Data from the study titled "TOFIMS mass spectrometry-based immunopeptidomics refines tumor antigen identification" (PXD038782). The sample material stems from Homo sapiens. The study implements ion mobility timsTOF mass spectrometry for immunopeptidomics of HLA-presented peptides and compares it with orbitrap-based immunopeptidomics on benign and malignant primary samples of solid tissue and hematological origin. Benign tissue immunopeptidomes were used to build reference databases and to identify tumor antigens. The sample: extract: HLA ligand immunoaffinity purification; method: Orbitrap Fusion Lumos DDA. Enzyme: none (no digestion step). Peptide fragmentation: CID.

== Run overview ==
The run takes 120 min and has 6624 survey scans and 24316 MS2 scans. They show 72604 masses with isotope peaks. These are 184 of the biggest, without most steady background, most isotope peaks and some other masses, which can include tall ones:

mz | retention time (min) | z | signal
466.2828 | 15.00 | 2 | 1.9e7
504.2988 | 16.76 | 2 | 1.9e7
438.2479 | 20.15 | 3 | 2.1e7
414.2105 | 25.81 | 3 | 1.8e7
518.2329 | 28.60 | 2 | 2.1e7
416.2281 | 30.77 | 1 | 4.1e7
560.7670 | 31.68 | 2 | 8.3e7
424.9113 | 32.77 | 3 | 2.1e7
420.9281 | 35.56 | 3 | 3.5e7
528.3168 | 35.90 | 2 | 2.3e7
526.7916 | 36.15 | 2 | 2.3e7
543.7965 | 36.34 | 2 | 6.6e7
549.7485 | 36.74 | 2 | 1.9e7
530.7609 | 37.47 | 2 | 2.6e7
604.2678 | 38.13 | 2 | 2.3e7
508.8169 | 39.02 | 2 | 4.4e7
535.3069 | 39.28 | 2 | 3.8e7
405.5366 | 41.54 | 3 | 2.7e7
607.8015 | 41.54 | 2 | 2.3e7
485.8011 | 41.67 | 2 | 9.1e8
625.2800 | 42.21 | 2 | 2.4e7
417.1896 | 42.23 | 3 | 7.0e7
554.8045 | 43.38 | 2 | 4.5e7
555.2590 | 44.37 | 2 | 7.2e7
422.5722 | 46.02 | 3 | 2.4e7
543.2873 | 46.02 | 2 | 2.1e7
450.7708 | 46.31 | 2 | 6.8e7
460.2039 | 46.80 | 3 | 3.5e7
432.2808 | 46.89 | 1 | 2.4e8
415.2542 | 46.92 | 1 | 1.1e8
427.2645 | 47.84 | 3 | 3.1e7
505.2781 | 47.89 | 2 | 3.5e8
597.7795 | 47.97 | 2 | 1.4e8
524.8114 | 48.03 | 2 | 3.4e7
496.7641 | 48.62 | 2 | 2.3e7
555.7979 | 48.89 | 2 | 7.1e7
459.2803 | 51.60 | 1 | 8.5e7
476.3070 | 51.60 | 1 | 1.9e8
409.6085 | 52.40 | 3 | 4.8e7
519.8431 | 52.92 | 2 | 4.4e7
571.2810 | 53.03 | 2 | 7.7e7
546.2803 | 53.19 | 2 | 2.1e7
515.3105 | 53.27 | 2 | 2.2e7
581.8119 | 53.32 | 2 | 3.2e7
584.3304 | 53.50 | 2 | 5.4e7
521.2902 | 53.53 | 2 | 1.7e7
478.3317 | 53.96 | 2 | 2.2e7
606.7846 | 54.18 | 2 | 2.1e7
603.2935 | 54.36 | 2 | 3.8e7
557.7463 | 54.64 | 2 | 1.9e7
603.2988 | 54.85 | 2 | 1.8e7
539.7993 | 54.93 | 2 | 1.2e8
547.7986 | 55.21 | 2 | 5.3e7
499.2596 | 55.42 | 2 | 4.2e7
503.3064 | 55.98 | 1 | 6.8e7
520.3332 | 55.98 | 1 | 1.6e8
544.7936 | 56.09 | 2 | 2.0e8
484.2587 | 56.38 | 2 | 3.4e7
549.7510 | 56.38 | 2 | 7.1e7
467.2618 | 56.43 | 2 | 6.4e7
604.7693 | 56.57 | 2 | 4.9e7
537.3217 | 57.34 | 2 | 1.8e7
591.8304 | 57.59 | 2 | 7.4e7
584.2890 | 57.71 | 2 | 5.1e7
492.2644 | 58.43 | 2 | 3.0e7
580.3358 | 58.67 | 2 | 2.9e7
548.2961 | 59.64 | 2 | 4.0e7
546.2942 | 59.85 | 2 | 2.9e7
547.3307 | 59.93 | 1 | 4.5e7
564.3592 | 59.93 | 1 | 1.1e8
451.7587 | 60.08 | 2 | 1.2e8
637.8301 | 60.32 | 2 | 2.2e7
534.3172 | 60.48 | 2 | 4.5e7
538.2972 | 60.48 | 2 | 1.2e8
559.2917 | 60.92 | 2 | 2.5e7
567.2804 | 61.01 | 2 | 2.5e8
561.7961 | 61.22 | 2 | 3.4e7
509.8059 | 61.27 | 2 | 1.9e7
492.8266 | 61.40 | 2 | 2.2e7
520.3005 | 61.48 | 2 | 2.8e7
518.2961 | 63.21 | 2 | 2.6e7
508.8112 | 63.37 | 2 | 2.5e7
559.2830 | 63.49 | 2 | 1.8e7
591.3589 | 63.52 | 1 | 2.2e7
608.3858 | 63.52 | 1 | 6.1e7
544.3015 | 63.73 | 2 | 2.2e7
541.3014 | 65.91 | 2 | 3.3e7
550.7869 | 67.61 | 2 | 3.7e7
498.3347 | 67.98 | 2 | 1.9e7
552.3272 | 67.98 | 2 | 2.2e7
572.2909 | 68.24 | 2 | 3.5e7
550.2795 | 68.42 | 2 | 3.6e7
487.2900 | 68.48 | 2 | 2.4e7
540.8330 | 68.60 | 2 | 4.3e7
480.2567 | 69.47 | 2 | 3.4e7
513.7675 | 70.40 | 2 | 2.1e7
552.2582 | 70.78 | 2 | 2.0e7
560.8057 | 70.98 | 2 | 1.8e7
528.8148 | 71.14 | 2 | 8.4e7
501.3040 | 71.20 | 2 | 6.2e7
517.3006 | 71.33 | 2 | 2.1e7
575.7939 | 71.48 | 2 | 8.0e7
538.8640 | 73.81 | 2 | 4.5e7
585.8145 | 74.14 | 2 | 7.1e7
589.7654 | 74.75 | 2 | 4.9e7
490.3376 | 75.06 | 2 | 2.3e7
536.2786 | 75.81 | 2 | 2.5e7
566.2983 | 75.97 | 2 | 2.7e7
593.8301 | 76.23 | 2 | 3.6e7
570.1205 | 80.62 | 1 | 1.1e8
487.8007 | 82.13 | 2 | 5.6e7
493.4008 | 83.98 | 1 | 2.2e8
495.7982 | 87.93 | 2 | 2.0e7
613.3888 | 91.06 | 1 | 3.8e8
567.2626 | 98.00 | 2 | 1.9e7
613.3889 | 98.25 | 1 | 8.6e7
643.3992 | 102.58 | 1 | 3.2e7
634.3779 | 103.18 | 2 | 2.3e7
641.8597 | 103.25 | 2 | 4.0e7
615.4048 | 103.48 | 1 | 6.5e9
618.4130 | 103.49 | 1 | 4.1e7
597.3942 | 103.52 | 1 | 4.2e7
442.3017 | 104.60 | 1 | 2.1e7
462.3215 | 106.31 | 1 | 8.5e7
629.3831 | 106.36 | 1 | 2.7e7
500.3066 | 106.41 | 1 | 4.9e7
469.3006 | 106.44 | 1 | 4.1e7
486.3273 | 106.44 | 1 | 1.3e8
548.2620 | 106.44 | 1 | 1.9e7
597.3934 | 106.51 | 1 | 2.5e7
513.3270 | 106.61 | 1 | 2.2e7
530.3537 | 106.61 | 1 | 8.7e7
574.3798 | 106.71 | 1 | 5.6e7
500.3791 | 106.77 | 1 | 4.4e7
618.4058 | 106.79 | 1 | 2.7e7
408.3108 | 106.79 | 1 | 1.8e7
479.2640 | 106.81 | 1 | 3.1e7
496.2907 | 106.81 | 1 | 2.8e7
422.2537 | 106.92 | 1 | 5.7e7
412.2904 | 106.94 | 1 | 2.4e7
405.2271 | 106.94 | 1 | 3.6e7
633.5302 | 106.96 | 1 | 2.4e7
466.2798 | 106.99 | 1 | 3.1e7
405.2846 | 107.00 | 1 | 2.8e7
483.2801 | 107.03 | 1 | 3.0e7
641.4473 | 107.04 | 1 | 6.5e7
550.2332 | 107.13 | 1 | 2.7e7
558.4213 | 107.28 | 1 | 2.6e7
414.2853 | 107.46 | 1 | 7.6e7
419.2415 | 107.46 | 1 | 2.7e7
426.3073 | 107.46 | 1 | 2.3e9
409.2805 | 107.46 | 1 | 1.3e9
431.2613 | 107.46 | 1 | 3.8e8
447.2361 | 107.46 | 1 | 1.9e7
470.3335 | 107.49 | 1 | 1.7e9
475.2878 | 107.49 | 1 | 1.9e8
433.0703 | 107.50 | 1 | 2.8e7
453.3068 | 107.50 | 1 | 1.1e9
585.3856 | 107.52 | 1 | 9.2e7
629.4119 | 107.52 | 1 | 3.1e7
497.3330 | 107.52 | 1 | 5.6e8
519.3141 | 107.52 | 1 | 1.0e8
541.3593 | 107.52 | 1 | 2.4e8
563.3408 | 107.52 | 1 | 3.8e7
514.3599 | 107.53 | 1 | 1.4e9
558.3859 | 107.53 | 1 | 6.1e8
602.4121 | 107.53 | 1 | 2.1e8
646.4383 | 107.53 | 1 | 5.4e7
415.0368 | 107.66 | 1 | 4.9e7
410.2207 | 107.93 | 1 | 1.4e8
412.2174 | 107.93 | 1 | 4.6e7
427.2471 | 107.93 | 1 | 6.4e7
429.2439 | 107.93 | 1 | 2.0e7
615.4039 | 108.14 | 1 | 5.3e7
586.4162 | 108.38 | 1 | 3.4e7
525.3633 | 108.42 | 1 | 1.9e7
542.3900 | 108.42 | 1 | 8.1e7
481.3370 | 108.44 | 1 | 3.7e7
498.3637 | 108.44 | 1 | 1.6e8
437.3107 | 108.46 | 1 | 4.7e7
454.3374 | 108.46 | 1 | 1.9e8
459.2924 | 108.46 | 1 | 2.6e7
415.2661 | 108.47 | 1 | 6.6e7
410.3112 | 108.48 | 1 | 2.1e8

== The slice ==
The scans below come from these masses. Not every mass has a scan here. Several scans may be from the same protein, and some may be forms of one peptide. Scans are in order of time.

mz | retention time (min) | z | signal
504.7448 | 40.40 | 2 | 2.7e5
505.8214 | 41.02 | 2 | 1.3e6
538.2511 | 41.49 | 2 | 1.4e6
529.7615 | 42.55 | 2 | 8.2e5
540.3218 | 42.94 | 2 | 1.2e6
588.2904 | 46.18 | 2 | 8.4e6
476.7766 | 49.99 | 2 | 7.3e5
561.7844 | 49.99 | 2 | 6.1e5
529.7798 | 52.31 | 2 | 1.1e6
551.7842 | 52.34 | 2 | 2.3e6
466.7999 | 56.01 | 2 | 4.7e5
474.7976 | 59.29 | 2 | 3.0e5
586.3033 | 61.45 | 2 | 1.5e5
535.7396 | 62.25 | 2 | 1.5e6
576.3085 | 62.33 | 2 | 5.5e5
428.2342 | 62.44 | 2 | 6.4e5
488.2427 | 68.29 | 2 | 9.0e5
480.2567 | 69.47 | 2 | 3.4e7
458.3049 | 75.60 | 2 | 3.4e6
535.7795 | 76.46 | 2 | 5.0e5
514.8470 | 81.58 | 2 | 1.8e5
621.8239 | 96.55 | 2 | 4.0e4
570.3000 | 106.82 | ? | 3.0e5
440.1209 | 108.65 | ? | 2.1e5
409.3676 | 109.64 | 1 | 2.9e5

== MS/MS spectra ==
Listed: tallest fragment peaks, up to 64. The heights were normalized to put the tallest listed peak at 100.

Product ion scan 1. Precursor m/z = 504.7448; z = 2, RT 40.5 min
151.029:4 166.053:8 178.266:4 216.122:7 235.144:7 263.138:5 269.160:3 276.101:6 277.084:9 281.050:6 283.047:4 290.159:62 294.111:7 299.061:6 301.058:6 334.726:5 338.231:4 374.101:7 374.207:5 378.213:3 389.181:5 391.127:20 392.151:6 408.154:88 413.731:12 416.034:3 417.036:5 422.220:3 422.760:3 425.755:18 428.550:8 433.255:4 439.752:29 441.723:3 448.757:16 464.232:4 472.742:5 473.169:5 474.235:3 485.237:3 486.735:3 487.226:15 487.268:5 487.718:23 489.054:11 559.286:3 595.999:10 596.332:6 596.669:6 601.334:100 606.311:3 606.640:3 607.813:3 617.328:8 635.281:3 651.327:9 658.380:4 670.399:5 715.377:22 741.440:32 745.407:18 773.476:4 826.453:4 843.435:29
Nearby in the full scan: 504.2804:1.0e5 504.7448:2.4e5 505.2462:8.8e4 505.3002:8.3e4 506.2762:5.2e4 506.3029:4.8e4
Assigned peaks: 166.053 = y1, 276.101 = y2-H2O, 277.084 = y2-NH3, 294.111 = y2, 374.207 = b3, 389.181 = int(PYQ), 391.127 = y3-NH3, 408.154 = y3, 472.742 = p-CH4SO 2+, 485.237 = b4-NH3, 601.334 = b5, 635.281 = y5, 715.377 = b6, 843.435 = b7
Peptide: LPYQVNQM(ox) - high, 99%
From: Histone acetyltransferase p300 (EP300, Q09472)

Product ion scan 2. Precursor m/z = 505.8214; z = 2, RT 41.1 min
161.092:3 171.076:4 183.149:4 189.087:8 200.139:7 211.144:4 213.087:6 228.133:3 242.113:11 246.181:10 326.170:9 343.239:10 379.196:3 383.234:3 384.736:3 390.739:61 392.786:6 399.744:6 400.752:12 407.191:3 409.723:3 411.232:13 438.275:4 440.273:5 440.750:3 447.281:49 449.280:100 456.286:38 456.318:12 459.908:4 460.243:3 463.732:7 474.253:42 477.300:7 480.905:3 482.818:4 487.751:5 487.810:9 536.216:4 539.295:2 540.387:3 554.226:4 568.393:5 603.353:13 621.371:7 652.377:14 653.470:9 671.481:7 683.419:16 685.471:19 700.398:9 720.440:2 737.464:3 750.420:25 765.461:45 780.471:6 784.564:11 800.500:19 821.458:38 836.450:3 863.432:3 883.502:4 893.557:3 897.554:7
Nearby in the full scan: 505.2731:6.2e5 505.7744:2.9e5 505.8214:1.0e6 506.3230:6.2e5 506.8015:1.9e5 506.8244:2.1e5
Assigned peaks: 183.149 = a2, 211.144 = b2, 213.087 = int(PD), 246.181 = y2, 326.170 = b3, 343.239 = y6 2+, 383.234 = b7 2+, 400.752 = y7 2+, 438.275 = b8-H2O 2+, 440.273 = y8-H2O 2+, 447.281 = b8 2+, 449.280 = y8 2+, 539.295 = b5, 652.377 = b6, 685.471 = y6, 737.464 = a7, 765.461 = b7, 800.500 = y7, 893.557 = b8, 897.554 = y8
Peptide: LPDGRIIKV - high, 99%
From: Actin-related protein 2 (ACTR2, P61160)

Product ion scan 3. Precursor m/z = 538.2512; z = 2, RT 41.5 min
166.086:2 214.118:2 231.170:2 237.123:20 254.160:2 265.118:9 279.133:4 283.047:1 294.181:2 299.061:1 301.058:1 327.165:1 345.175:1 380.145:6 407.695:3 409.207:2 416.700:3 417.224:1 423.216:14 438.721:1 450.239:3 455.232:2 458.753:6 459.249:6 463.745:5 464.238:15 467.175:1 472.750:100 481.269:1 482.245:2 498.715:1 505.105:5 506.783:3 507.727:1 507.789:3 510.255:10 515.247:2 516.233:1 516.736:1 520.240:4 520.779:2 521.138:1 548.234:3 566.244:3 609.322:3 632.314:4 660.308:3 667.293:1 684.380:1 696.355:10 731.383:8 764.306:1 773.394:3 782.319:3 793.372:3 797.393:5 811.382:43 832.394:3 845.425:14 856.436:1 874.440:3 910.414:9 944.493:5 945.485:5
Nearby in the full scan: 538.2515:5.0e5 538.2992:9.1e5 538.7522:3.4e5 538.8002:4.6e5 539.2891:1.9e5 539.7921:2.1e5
Assigned peaks: 166.086 = y1, 237.123 = a2, 265.118 = b2, 294.181 = y2, 327.165 = int(TDK-H2O), 345.175 = int(TDK), 380.145 = b3, 409.207 = y3, 467.175 = b4, 510.255 = y4, 548.234 = b5-H2O, 566.244 = b5, 609.322 = y5, 667.293 = b6, 696.355 = y6, 764.306 = b7-H2O, 782.319 = b7, 793.372 = y7-H2O, 811.382 = y7, 910.414 = b8
Peptide: TYDSVTDKF - high, 99%
From: Ubiquitin carboxyl-terminal hydrolase 34 (USP34, Q70CQ2)
Further peaks fit a co-eluting peptide: RPYSQVNVL (2+, m/z 538.30): 231.170 = y2, 254.160 = b2, 417.224 = b3, 632.314 = b5, 731.383 = b6, 845.425 = b7, 944.493 = b8

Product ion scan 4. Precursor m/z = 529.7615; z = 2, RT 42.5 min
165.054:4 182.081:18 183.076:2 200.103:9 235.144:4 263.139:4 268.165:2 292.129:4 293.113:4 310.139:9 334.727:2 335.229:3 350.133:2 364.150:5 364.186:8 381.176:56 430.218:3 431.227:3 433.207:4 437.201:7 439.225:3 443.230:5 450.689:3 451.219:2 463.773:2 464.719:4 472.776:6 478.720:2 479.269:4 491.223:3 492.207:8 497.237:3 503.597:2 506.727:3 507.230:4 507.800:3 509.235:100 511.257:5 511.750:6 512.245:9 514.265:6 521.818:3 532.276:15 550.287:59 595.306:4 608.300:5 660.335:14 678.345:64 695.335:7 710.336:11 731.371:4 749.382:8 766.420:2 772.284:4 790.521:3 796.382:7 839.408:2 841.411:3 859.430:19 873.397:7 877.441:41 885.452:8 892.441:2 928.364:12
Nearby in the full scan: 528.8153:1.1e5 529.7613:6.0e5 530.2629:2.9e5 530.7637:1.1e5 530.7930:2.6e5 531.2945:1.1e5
Assigned peaks: 182.081 = y1, 200.103 = int(QA), 235.144 = a2, 263.139 = b2, 292.129 = y2-H2O, 293.113 = y2-NH3, 310.139 = y2, 364.150 = y3-NH3, 364.186 = b3, 381.176 = y3, 433.207 = b4-H2O, 451.219 = b4, 491.223 = y4-H2O, 492.207 = y4-NH3, 509.235 = y4, 532.276 = b5-H2O, 550.287 = b5, 608.300 = y5, 660.335 = b6-H2O, 678.345 = b6, 695.335 = y6, 731.371 = b7-H2O, 749.382 = b7, 796.382 = y7, 859.430 = b8-H2O, 877.441 = b8
Peptide: VYTSVQAQY - high, 99%
From: Uncharacterized protein FLJ45252 (Q6ZSR9)
Further peaks fit a co-eluting peptide: DAYDGKDYI (2+, m/z 530.23): 350.133 = b3, 595.306 = y5, 710.336 = y6, 873.397 = y7, 928.364 = b8

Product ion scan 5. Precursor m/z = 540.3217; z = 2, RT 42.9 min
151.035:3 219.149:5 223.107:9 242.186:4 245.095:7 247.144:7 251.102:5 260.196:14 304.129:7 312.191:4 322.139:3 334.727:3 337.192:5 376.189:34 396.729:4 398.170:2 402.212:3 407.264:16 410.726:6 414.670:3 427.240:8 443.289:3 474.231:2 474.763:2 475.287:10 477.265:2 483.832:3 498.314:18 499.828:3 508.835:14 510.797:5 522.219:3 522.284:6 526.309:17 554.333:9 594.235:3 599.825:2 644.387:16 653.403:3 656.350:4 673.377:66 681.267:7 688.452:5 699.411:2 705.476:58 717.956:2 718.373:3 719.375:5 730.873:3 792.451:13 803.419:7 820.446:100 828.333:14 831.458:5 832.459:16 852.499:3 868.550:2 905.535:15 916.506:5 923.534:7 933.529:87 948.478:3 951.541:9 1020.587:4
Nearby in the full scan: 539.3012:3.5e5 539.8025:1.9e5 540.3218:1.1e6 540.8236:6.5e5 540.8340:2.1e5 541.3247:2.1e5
Assigned peaks: 219.149 = int(VF-CO), 242.186 = y2-H2O, 247.144 = int(VF), 260.196 = y2, 337.192 = b6 2+, 402.212 = b7-NH3 2+, 407.264 = y3, 410.726 = b7 2+, 427.240 = b4, 498.314 = a5, 526.309 = b5, 554.333 = y4, 653.403 = y5, 656.350 = b6-NH3, 673.377 = b6, 792.451 = a7, 803.419 = b7-NH3, 820.446 = b7, 852.499 = y7, 905.535 = a8, 916.506 = b8-NH3, 923.534 = y8, 933.529 = b8
Peptide: RAAQVFFLK - high, 99%
From: Dual specificity protein phosphatase 1 (DUSP1, P28562)

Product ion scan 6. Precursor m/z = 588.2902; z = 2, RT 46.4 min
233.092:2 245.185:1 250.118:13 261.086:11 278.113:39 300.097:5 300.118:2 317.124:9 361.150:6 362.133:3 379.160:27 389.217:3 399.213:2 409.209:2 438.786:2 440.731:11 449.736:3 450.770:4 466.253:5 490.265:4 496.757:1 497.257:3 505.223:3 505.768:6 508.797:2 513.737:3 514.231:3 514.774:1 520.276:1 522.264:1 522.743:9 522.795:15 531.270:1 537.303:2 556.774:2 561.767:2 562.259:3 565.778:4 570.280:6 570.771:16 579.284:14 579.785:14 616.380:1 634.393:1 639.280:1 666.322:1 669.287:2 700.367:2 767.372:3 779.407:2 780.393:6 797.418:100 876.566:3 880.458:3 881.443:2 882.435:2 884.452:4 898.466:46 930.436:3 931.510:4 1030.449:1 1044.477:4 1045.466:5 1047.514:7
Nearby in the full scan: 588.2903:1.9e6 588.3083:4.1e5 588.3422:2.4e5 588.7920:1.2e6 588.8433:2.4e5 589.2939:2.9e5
Assigned peaks: 250.118 = a2, 261.086 = b2-NH3, 278.113 = b2, 361.150 = b3-H2O, 362.133 = b3-NH3, 379.160 = b3, 389.217 = int(PYK), 399.213 = y6 2+, 409.209 = y3, 440.731 = y7-H2O 2+, 449.736 = y7 2+, 490.265 = int(TPYK), 513.737 = b8-H2O 2+, 514.231 = b8-NH3 2+, 520.276 = y4-NH3, 522.264 = y8-H2O 2+, 522.743 = b8 2+, 531.270 = y8 2+, 537.303 = y4, 579.284 = p-H2O 2+, 579.785 = p-H2O 2+ iso1, 639.280 = b5, 666.322 = int(PYKYN), 700.367 = y5, 767.372 = b6, 780.393 = y6-NH3, 797.418 = y6, 880.458 = y7-H2O, 881.443 = y7-NH3, 898.466 = y7, 930.436 = b7, 1044.477 = b8
Peptide: NYTPYKYNL - high, 99%
From: Homogentisate 1,2-dioxygenase (HGD, Q93099)

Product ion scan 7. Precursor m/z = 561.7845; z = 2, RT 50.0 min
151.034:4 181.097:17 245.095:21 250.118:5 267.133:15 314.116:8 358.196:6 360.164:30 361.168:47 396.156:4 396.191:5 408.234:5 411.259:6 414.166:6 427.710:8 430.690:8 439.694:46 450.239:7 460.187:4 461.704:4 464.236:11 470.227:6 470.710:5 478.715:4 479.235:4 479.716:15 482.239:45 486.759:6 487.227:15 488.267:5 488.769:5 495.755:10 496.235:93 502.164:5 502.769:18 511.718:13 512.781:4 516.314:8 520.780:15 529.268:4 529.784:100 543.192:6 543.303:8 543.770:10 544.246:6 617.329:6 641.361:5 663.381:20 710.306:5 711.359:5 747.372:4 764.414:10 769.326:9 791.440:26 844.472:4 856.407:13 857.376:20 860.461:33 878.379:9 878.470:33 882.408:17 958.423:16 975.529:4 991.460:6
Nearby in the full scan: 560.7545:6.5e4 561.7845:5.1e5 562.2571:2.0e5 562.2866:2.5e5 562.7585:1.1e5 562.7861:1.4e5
Assigned peaks: 181.097 = b2-CH4SO, 245.095 = b2, 314.116 = b3-H2O, 430.690 = b7-H2O 2+, 439.694 = b7 2+, 460.187 = b4, 487.227 = b8-H2O 2+, 488.267 = y8 2+, 488.769 = y8 2+ iso1, 496.235 = b8 2+, 516.314 = y4, 529.784 = p-CH4SO 2+, 663.381 = y5, 791.440 = y6, 860.461 = y7-H2O, 878.379 = b7, 878.470 = y7, 975.529 = y8, 991.460 = b8
Peptide: M(ox)PSQFRDIL - high, 99%
From: Histone acetyltransferase p300 (EP300, Q09472)

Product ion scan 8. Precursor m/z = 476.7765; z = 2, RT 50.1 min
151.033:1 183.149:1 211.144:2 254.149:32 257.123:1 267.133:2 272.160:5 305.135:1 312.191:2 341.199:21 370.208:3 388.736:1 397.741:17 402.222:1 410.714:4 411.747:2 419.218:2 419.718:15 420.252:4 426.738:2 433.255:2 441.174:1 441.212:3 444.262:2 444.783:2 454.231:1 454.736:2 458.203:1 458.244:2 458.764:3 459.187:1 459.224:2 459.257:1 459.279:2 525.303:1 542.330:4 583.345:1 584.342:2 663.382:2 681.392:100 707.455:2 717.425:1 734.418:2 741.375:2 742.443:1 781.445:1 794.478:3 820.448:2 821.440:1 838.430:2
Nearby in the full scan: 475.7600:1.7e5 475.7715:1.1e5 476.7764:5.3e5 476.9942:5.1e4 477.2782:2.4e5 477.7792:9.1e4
Assigned peaks: 183.149 = int(IP-CO), 211.144 = int(IP), 254.149 = b3-H2O, 257.123 = y2, 272.160 = b3, 312.191 = int(IPT), 341.199 = y6 2+, 370.208 = y3, 388.736 = y7-H2O 2+, 397.741 = y7 2+, 583.345 = b6, 584.342 = y5, 663.382 = y6-H2O, 681.392 = y6, 794.478 = y7
Peptide: ASIPTILTH - high, 99%
From: Mediator of RNA polymerase II transcription subunit 14 (MED14, O60244)

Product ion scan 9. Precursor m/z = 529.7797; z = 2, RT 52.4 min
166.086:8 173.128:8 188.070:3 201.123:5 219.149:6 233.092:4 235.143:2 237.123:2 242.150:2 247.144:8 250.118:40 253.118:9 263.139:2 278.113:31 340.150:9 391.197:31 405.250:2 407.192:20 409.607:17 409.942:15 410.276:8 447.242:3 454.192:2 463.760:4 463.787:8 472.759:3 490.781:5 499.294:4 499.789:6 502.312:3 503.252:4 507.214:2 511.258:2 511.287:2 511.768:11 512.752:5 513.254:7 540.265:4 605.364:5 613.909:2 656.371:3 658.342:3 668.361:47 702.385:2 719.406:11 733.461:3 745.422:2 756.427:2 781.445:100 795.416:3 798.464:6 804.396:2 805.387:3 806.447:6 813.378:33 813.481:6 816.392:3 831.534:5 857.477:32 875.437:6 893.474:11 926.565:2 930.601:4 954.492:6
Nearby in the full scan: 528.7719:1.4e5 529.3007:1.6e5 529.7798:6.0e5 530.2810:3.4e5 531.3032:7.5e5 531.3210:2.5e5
Assigned peaks: 166.086 = y1, 173.128 = int(SL-CO), 201.123 = int(SL), 250.118 = a2, 253.118 = y2, 278.113 = b2, 340.150 = y3, 391.197 = b3, 405.250 = int(YIK), 447.242 = b8 2+, 472.759 = y8 2+, 540.265 = y5, 668.361 = y6, 702.385 = b6-NH3, 719.406 = b6, 781.445 = y7, 806.447 = b7, 893.474 = b8
Peptide: NYIKSLSSF - high, 99%
From: Serine/threonine-protein kinase SMG1 (SMG1, Q96Q15)

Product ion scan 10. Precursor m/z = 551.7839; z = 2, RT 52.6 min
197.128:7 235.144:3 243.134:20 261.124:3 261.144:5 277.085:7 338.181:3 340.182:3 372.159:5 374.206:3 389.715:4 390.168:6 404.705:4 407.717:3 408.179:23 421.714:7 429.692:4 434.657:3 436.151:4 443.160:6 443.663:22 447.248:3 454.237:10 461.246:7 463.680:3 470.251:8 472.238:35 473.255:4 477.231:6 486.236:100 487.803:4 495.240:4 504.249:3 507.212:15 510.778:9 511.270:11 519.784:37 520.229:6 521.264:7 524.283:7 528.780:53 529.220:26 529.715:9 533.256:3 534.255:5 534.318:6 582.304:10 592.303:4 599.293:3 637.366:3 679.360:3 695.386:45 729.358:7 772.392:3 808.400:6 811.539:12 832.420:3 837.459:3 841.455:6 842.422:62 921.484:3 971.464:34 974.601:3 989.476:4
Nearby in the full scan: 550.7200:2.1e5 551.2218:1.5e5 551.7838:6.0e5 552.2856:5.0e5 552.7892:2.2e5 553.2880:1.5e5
Assigned peaks: 243.134 = y2-H2O, 261.124 = b2, 261.144 = y2, 277.085 = int(M(ox)E), 374.206 = b3, 390.168 = y3-H2O, 408.179 = y3, 421.714 = b7 2+, 461.246 = y8-H2O 2+, 470.251 = y8 2+, 477.231 = b8-H2O 2+, 486.236 = b8 2+, 511.270 = b4, 519.784 = p-CH4SO 2+, 521.264 = y4, 582.304 = b5, 592.303 = y5, 679.360 = int(PLHAIM(ox)), 695.386 = b6, 729.358 = y6, 842.422 = b7, 921.484 = y8-H2O, 971.464 = b8
Peptide: YPLHAIM(ox)EI - high, 99%
From: Wolframin (WFS1, O76024)

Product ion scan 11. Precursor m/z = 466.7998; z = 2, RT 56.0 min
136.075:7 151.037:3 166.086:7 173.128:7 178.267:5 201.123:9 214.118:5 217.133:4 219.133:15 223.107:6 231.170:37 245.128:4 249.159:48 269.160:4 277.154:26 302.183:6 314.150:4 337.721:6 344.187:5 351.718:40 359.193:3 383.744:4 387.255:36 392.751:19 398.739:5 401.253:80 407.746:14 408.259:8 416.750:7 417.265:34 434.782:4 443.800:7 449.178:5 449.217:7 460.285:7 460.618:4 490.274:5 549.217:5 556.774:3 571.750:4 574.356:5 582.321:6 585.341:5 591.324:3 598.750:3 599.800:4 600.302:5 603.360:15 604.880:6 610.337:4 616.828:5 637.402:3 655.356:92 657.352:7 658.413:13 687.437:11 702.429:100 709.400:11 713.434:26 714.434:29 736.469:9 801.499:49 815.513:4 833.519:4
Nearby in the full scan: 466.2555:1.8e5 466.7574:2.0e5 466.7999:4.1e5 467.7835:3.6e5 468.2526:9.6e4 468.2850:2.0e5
Assigned peaks: 231.170 = y2, 302.183 = b6 2+, 351.718 = b7 2+, 401.253 = b8 2+, 417.265 = y8 2+, 490.274 = b5, 603.360 = b6, 637.402 = y6, 702.429 = b7, 736.469 = y7, 801.499 = b8, 833.519 = y8
Peptide: VPVGHLVVL - high, 99%
From: Wolframin (WFS1, O76024)

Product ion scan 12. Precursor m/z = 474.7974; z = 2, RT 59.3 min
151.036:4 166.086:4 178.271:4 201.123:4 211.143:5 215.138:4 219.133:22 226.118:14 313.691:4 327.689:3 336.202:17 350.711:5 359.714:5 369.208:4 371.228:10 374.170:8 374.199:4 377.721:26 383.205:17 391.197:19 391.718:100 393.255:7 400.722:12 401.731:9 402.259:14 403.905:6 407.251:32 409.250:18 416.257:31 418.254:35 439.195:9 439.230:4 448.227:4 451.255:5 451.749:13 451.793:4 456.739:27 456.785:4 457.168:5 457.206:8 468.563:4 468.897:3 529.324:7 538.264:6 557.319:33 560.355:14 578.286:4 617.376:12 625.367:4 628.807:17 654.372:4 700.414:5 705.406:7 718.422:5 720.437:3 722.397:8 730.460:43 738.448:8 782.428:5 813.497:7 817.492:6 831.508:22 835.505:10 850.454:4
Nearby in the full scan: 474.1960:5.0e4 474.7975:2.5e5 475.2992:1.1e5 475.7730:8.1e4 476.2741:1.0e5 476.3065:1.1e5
Assigned peaks: 201.123 = y2-H2O, 211.143 = b2, 219.133 = y2, 371.228 = y4-H2O, 407.251 = b8-H2O 2+, 409.250 = y8-H2O 2+, 416.257 = b8 2+, 418.254 = y8 2+, 560.355 = b5, 617.376 = b6, 625.367 = y6, 720.437 = y7-H2O, 730.460 = b7, 738.448 = y7, 813.497 = b8-H2O, 817.492 = y8-H2O, 831.508 = b8, 835.505 = y8
Peptide: LPLHVGLTV - fairly high, 90%; alternatively LPVHIGTLV - very low, 10%
The fragments do not clearly separate these candidates.
From: G-protein coupled receptor 35 (GPR35, Q9HC97)

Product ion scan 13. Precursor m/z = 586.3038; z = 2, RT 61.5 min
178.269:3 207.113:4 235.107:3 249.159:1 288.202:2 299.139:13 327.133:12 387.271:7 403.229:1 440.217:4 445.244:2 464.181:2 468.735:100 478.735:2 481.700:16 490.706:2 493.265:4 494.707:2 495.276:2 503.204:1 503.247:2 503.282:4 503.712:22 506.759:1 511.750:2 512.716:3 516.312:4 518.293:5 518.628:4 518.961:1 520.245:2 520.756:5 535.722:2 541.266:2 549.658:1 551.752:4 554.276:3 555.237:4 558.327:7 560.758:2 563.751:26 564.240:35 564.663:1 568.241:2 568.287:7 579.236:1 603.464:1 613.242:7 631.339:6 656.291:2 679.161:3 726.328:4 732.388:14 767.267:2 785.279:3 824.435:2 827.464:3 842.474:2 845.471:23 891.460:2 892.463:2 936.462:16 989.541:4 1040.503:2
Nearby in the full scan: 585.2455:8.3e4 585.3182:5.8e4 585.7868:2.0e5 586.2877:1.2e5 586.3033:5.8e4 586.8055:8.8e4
Assigned peaks: 288.202 = y2, 299.139 = a2, 327.133 = b2, 403.229 = y3, 440.217 = b3, 511.750 = b8-H2O 2+, 516.312 = y4, 520.756 = b8 2+, 541.266 = b4, 631.339 = y5, 656.291 = b5, 732.388 = y6, 827.464 = y7-H2O, 845.471 = y7, 1040.503 = b8
Peptide: YYLTDIDRI - high, 99%
From: Guanine nucleotide-binding protein subunit alpha-14 (GNA14, O95837)
Further peaks fit a co-eluting peptide: AYPILYM(ox)HF (2+, m/z 585.79): 235.107 = b2, 445.244 = b4, 558.327 = b5, 613.242 = y4, 726.328 = y5, 936.462 = y7

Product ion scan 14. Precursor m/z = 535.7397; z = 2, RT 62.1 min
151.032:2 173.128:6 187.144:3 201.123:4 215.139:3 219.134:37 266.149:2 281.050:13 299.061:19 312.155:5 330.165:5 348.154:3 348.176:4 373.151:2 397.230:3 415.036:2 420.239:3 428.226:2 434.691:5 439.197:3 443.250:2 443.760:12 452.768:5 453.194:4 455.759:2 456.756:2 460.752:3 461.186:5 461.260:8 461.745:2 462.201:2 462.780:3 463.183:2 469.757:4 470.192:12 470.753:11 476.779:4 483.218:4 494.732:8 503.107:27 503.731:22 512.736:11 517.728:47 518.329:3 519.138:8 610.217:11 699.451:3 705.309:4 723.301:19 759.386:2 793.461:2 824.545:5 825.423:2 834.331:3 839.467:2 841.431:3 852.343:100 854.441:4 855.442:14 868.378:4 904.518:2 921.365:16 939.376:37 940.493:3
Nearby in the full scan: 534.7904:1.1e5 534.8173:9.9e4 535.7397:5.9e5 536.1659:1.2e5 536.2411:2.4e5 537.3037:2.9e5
Assigned peaks: 201.123 = y2-H2O, 219.134 = y2, 330.165 = y3-H2O, 348.154 = b3, 348.176 = y3, 443.250 = y4-H2O, 461.260 = y4, 463.183 = b4, 610.217 = b5, 705.309 = y6-H2O, 723.301 = b6, 834.331 = b7-H2O, 852.343 = b7, 868.378 = y7-H2O, 921.365 = b8-H2O, 939.376 = b8
Peptide: SPYDM(ox)LESI - high, 99%
From: Annexin A2 (ANXA2, P07355) (or a close relative)

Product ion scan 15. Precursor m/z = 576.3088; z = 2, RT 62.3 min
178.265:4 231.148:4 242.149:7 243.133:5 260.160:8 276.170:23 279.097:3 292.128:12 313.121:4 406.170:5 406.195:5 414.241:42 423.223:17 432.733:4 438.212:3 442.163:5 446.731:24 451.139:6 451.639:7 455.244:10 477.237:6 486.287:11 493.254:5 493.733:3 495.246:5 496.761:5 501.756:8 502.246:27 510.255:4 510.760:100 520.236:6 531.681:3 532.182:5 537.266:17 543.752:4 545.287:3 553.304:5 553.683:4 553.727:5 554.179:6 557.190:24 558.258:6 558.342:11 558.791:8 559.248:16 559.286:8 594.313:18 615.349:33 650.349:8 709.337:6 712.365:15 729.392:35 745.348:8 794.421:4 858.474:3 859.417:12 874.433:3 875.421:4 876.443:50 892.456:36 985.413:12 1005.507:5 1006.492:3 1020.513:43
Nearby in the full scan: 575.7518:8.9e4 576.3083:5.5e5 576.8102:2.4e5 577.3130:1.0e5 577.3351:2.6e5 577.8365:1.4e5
Assigned peaks: 242.149 = y2-H2O, 243.133 = y2-NH3, 260.160 = y2, 276.170 = b2, 292.128 = int(YQ), 406.170 = int(NYQ), 406.195 = y3-NH3, 423.223 = y3, 446.731 = b7 2+, 501.756 = b8-H2O 2+, 502.246 = b8-NH3 2+, 510.760 = b8 2+, 520.236 = y4-NH3, 537.266 = y4, 615.349 = b5, 650.349 = y5, 712.365 = b6-NH3, 729.392 = b6, 745.348 = int(PELNYQ), 859.417 = y7-NH3, 875.421 = b7-NH3, 876.443 = y7, 892.456 = b7, 1005.507 = y8-H2O, 1006.492 = y8-NH3, 1020.513 = b8
Peptide: KFPELNYQL - high, 99%
From: Signal transducer and activator of transcription 3 (STAT3, P40763)

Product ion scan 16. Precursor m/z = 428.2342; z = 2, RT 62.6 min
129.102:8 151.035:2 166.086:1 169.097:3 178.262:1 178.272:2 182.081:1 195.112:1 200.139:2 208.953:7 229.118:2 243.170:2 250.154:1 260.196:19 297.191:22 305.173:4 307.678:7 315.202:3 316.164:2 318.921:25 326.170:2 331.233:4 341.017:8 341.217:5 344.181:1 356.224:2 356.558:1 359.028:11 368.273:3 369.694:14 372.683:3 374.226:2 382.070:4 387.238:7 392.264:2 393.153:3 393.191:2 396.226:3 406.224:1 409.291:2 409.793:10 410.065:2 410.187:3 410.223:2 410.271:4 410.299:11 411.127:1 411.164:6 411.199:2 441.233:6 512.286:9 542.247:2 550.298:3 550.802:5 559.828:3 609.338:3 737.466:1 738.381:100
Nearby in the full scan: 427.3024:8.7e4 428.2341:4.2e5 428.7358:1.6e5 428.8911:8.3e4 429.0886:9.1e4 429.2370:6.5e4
Assigned peaks: 229.118 = y2-H2O, 316.164 = int(PFA), 326.170 = y3-H2O, 344.181 = y3, 441.233 = y4, 512.286 = b5, 609.338 = b6, 738.381 = b7
Peptide: VPFAPPEV - fairly high, 95%
From: Uncharacterized protein FLJ45252 (Q6ZSR9)

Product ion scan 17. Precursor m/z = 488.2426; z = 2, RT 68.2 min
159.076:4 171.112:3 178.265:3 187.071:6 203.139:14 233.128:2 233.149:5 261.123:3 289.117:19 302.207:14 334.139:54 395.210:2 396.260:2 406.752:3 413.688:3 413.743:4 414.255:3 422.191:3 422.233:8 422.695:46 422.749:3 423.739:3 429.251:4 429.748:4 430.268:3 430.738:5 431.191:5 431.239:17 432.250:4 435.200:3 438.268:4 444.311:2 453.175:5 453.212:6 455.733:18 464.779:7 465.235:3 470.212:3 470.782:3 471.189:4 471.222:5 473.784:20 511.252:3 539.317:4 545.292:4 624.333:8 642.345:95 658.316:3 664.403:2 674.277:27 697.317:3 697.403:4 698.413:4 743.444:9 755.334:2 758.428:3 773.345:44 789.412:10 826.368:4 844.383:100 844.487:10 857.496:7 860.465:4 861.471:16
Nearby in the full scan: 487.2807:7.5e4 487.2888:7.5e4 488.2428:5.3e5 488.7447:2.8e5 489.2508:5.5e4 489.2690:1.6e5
Assigned peaks: 159.076 = a2, 171.112 = int(VA), 187.071 = b2, 203.139 = y2, 302.207 = y3, 334.139 = b3, 430.268 = y4, 431.191 = b4, 511.252 = int(PDQVA), 545.292 = y5, 624.333 = y6-H2O, 642.345 = y6, 674.277 = b6, 755.334 = b7-H2O, 773.345 = b7, 789.412 = y7, 826.368 = b8-H2O, 844.383 = b8
Peptide: DAFPDQVAI - high, 99%
From: Glycogen phosphorylase, liver form (PYGL, P06737)

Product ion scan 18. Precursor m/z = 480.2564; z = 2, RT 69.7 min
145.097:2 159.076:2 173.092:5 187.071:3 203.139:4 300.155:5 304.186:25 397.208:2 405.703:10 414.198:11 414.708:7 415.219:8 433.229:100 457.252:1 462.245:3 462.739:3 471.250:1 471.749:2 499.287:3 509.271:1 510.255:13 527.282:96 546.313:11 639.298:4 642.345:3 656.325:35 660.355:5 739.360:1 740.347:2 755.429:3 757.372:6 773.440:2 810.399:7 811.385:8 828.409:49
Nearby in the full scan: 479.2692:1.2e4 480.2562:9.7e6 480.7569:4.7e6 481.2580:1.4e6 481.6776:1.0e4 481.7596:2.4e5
Assigned peaks: 145.097 = int(TA-CO), 159.076 = a2, 173.092 = int(TA), 187.071 = b2, 203.139 = y2, 300.155 = b3, 304.186 = y3, 414.198 = b4, 415.219 = y4-H2O, 433.229 = y4, 471.250 = p-H2O 2+, 499.287 = a5, 509.271 = b5-H2O, 510.255 = b5-NH3, 527.282 = b5, 546.313 = y5, 639.298 = b6-NH3, 642.345 = y6-H2O, 656.325 = b6, 660.355 = y6, 739.360 = b7-H2O, 740.347 = b7-NH3, 755.429 = y7-H2O, 757.372 = b7, 773.440 = y7, 810.399 = b8-H2O, 811.385 = b8-NH3, 828.409 = b8
Peptide: DALNIETAI - high, 99%
From: Annexin A2 (ANXA2, P07355) (or a close relative)

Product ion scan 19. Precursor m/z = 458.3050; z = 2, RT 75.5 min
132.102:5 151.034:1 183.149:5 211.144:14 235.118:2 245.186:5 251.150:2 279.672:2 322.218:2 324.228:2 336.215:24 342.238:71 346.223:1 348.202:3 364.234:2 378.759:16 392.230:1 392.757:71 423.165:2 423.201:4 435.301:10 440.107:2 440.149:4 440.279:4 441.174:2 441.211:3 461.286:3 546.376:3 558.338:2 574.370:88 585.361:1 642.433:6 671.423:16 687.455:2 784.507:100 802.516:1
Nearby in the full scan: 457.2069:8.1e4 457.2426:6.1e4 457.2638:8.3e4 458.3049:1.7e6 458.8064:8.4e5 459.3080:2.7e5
Assigned peaks: 132.102 = y1, 183.149 = a2, 211.144 = b2, 235.118 = int(PH), 245.186 = y2, 251.150 = int(HI), 324.228 = y3-H2O, 336.215 = b6 2+, 342.238 = y3, 348.202 = b3, 364.234 = int(HIL), 392.757 = b7 2+, 461.286 = b4, 546.376 = a5, 558.338 = int(PHILP), 574.370 = b5, 671.423 = b6, 784.507 = b7, 802.516 = y7
Peptide: LPHILPLL - low, 55%; alternatively LPHLLPLL - very low, 35%; alternatively LHLPLPLL - very low, 10%
From: Transportin-1 (TNPO1, Q92973) (or a close relative)

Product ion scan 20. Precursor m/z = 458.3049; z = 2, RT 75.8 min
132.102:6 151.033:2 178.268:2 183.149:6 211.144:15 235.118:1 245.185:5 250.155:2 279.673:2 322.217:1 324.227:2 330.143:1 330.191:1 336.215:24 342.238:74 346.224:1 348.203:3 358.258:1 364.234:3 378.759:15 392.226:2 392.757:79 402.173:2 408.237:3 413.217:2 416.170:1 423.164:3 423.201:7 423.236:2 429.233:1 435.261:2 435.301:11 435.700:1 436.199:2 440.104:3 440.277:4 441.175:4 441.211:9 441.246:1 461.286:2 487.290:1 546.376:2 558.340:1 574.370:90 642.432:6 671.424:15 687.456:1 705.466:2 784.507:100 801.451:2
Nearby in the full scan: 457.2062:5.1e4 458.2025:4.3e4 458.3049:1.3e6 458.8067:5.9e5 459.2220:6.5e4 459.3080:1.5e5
Assigned peaks: 132.102 = y1, 183.149 = a2, 211.144 = b2, 235.118 = int(PH), 245.185 = y2, 324.227 = y3-H2O, 330.191 = b3-H2O, 336.215 = b6 2+, 342.238 = y3, 348.203 = b3, 364.234 = int(HIL), 392.757 = b7 2+, 461.286 = b4, 546.376 = a5, 558.340 = int(PHILP), 574.370 = b5, 671.424 = b6, 705.466 = y6, 784.507 = b7
Peptide: LPHILPLL - low, 60%; alternatively LPHLLPLL - low, 40%
Leucine and isoleucine cannot be told apart here.
From: Transportin-1 (TNPO1, Q92973) (or a close relative)

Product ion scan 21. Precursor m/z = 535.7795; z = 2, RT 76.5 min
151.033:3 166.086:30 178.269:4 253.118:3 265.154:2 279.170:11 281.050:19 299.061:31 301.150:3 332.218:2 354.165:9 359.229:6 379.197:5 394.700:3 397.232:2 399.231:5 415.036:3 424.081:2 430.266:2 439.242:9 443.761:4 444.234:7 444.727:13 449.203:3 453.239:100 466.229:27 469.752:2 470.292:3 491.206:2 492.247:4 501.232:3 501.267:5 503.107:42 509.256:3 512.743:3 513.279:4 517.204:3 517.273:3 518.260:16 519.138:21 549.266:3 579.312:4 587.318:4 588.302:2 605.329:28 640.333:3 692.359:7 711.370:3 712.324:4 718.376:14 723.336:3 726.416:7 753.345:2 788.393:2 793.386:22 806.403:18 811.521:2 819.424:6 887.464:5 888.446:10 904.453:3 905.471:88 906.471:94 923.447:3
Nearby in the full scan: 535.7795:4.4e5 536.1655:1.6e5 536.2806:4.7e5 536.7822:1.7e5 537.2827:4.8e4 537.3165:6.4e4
Assigned peaks: 166.086 = y1, 265.154 = y2, 301.150 = int(SNV), 379.197 = y3, 449.203 = y4-NH3, 466.229 = y4, 492.247 = b4, 579.312 = y5, 587.318 = b5-H2O, 588.302 = b5-NH3, 605.329 = b5, 692.359 = b6, 788.393 = b7-H2O, 806.403 = b7, 887.464 = b8-H2O, 888.446 = b8-NH3, 905.471 = b8, 906.471 = b8 iso1
Peptide: QYSIISNVF - high, 99%
From: Choline/ethanolamine transporter FLVCR1 (FLVCR1, Q9Y5Y0)

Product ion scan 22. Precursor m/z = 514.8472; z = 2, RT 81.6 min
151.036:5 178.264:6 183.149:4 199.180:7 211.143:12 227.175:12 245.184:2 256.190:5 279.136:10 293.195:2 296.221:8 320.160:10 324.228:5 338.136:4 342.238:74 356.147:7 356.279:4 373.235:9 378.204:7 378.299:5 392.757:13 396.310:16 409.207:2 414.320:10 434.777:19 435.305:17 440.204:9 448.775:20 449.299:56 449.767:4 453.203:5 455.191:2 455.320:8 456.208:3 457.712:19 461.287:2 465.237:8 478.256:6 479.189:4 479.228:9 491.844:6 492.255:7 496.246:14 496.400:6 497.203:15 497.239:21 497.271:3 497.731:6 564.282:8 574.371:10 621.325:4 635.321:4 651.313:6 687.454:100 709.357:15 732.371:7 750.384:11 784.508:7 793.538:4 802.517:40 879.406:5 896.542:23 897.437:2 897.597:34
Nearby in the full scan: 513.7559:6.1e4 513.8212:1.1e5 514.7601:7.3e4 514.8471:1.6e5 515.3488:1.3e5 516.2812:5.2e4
Assigned peaks: 183.149 = int(LP-CO), 199.180 = a2, 211.143 = int(LP), 227.175 = b2, 245.184 = y2, 324.228 = b3, 342.238 = y3, 392.757 = b7 2+, 449.299 = b8 2+, 455.320 = y4, 461.287 = b4, 574.371 = b5, 687.454 = b6, 784.508 = b7, 802.517 = y7, 897.597 = b8
Peptide: LLPHILPLL - low, 60%; alternatively LLPHLLPLL - low, 40%
Leucine and isoleucine cannot be told apart here.
From: Transportin-1 (TNPO1, Q92973) (or a close relative)

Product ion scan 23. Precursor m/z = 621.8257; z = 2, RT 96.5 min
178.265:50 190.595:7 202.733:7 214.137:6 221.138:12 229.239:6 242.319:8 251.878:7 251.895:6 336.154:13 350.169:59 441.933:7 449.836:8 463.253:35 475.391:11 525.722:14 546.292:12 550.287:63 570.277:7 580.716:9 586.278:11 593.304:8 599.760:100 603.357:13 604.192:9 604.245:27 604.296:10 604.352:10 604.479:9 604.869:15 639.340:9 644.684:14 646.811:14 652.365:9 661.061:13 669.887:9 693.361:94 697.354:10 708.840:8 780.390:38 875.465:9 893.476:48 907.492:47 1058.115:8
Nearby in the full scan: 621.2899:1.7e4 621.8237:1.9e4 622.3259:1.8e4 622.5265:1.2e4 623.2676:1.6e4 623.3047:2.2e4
Assigned peaks: 336.154 = b3, 350.169 = y3, 463.253 = y4, 546.292 = b5, 550.287 = y5, 693.361 = b6, 697.354 = y6, 780.390 = b7, 875.465 = b8-H2O, 893.476 = b8, 907.492 = y8
Peptide: TYAPLFSLPSF - high, 99%
From: Serine/threonine-protein kinase SMG1 (SMG1, Q96Q15)

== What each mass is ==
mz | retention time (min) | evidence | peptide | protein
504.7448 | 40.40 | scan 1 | LPYQVNQM(ox) | EP300
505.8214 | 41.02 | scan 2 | LPDGRIIKV | ACTR2
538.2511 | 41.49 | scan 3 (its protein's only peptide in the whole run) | TYDSVTDKF | USP34 (rests on one peptide)
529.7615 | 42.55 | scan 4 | VYTSVQAQY | Uncharacterized protein FLJ45252 (Q6ZSR9)
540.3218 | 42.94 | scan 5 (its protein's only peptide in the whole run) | RAAQVFFLK | DUSP1 (rests on one peptide)
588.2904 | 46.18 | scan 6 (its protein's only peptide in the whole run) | NYTPYKYNL | HGD (rests on one peptide)
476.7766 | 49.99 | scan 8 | ASIPTILTH | MED14
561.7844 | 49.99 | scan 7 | M(ox)PSQFRDIL | EP300
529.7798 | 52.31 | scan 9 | NYIKSLSSF | SMG1
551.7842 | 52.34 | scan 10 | YPLHAIM(ox)EI | WFS1
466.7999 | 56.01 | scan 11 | VPVGHLVVL | WFS1
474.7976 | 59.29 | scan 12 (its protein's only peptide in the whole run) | LPLHVGLTV | GPR35 (rests on one peptide)
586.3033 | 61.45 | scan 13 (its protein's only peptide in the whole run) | YYLTDIDRI | GNA14 (rests on one peptide)
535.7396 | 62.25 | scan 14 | SPYDM(ox)LESI | ANXA2 (or a close relative)
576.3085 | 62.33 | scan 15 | KFPELNYQL | STAT3
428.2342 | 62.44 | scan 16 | VPFAPPEV | Uncharacterized protein FLJ45252 (Q6ZSR9)
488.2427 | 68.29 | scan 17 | DAFPDQVAI | PYGL
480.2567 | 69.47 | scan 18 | DALNIETAI | ANXA2 (or a close relative)
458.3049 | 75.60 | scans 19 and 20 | LPHILPLL (I or L uncertain) | TNPO1 (or a close relative)
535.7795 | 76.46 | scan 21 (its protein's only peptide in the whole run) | QYSIISNVF | FLVCR1 (rests on one peptide)
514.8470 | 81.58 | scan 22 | LLPHILPLL (I or L uncertain) | TNPO1 (or a close relative)
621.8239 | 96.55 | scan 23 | TYAPLFSLPSF | SMG1
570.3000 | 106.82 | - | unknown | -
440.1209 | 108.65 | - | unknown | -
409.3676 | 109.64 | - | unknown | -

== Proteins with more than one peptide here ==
- Scans 1 and 7: 2 peptides of Histone acetyltransferase p300 (EP300, Q09472). These scans cover residues 473-480 and 2175-2183 of its 2414 residues.
- Scans 4 and 16: 2 peptides of Uncharacterized protein FLJ45252 (Q6ZSR9). These scans cover residues 85-92 and 212-220 of its 355 residues.
- Scans 9 and 23: 2 peptides of Serine/threonine-protein kinase SMG1 (SMG1, Q96Q15). These scans cover residues 747-757 and 1229-1237 of its 3661 residues.
- Scans 10 and 11: 2 peptides of Wolframin (WFS1, O76024). These scans cover residues 291-299 and 491-499 of its 890 residues.
- Scans 14 and 18: 2 peptides of Annexin A2 (ANXA2, P07355). These scans cover residues 38-46 and 236-244 of its 339 residues. Each could also come from a close relative.
- Scans 19, 20 and 22: 2 peptides of Transportin-1 (TNPO1, Q92973). These scans cover residues 402-410 of its 898 residues. Each could also come from a close relative.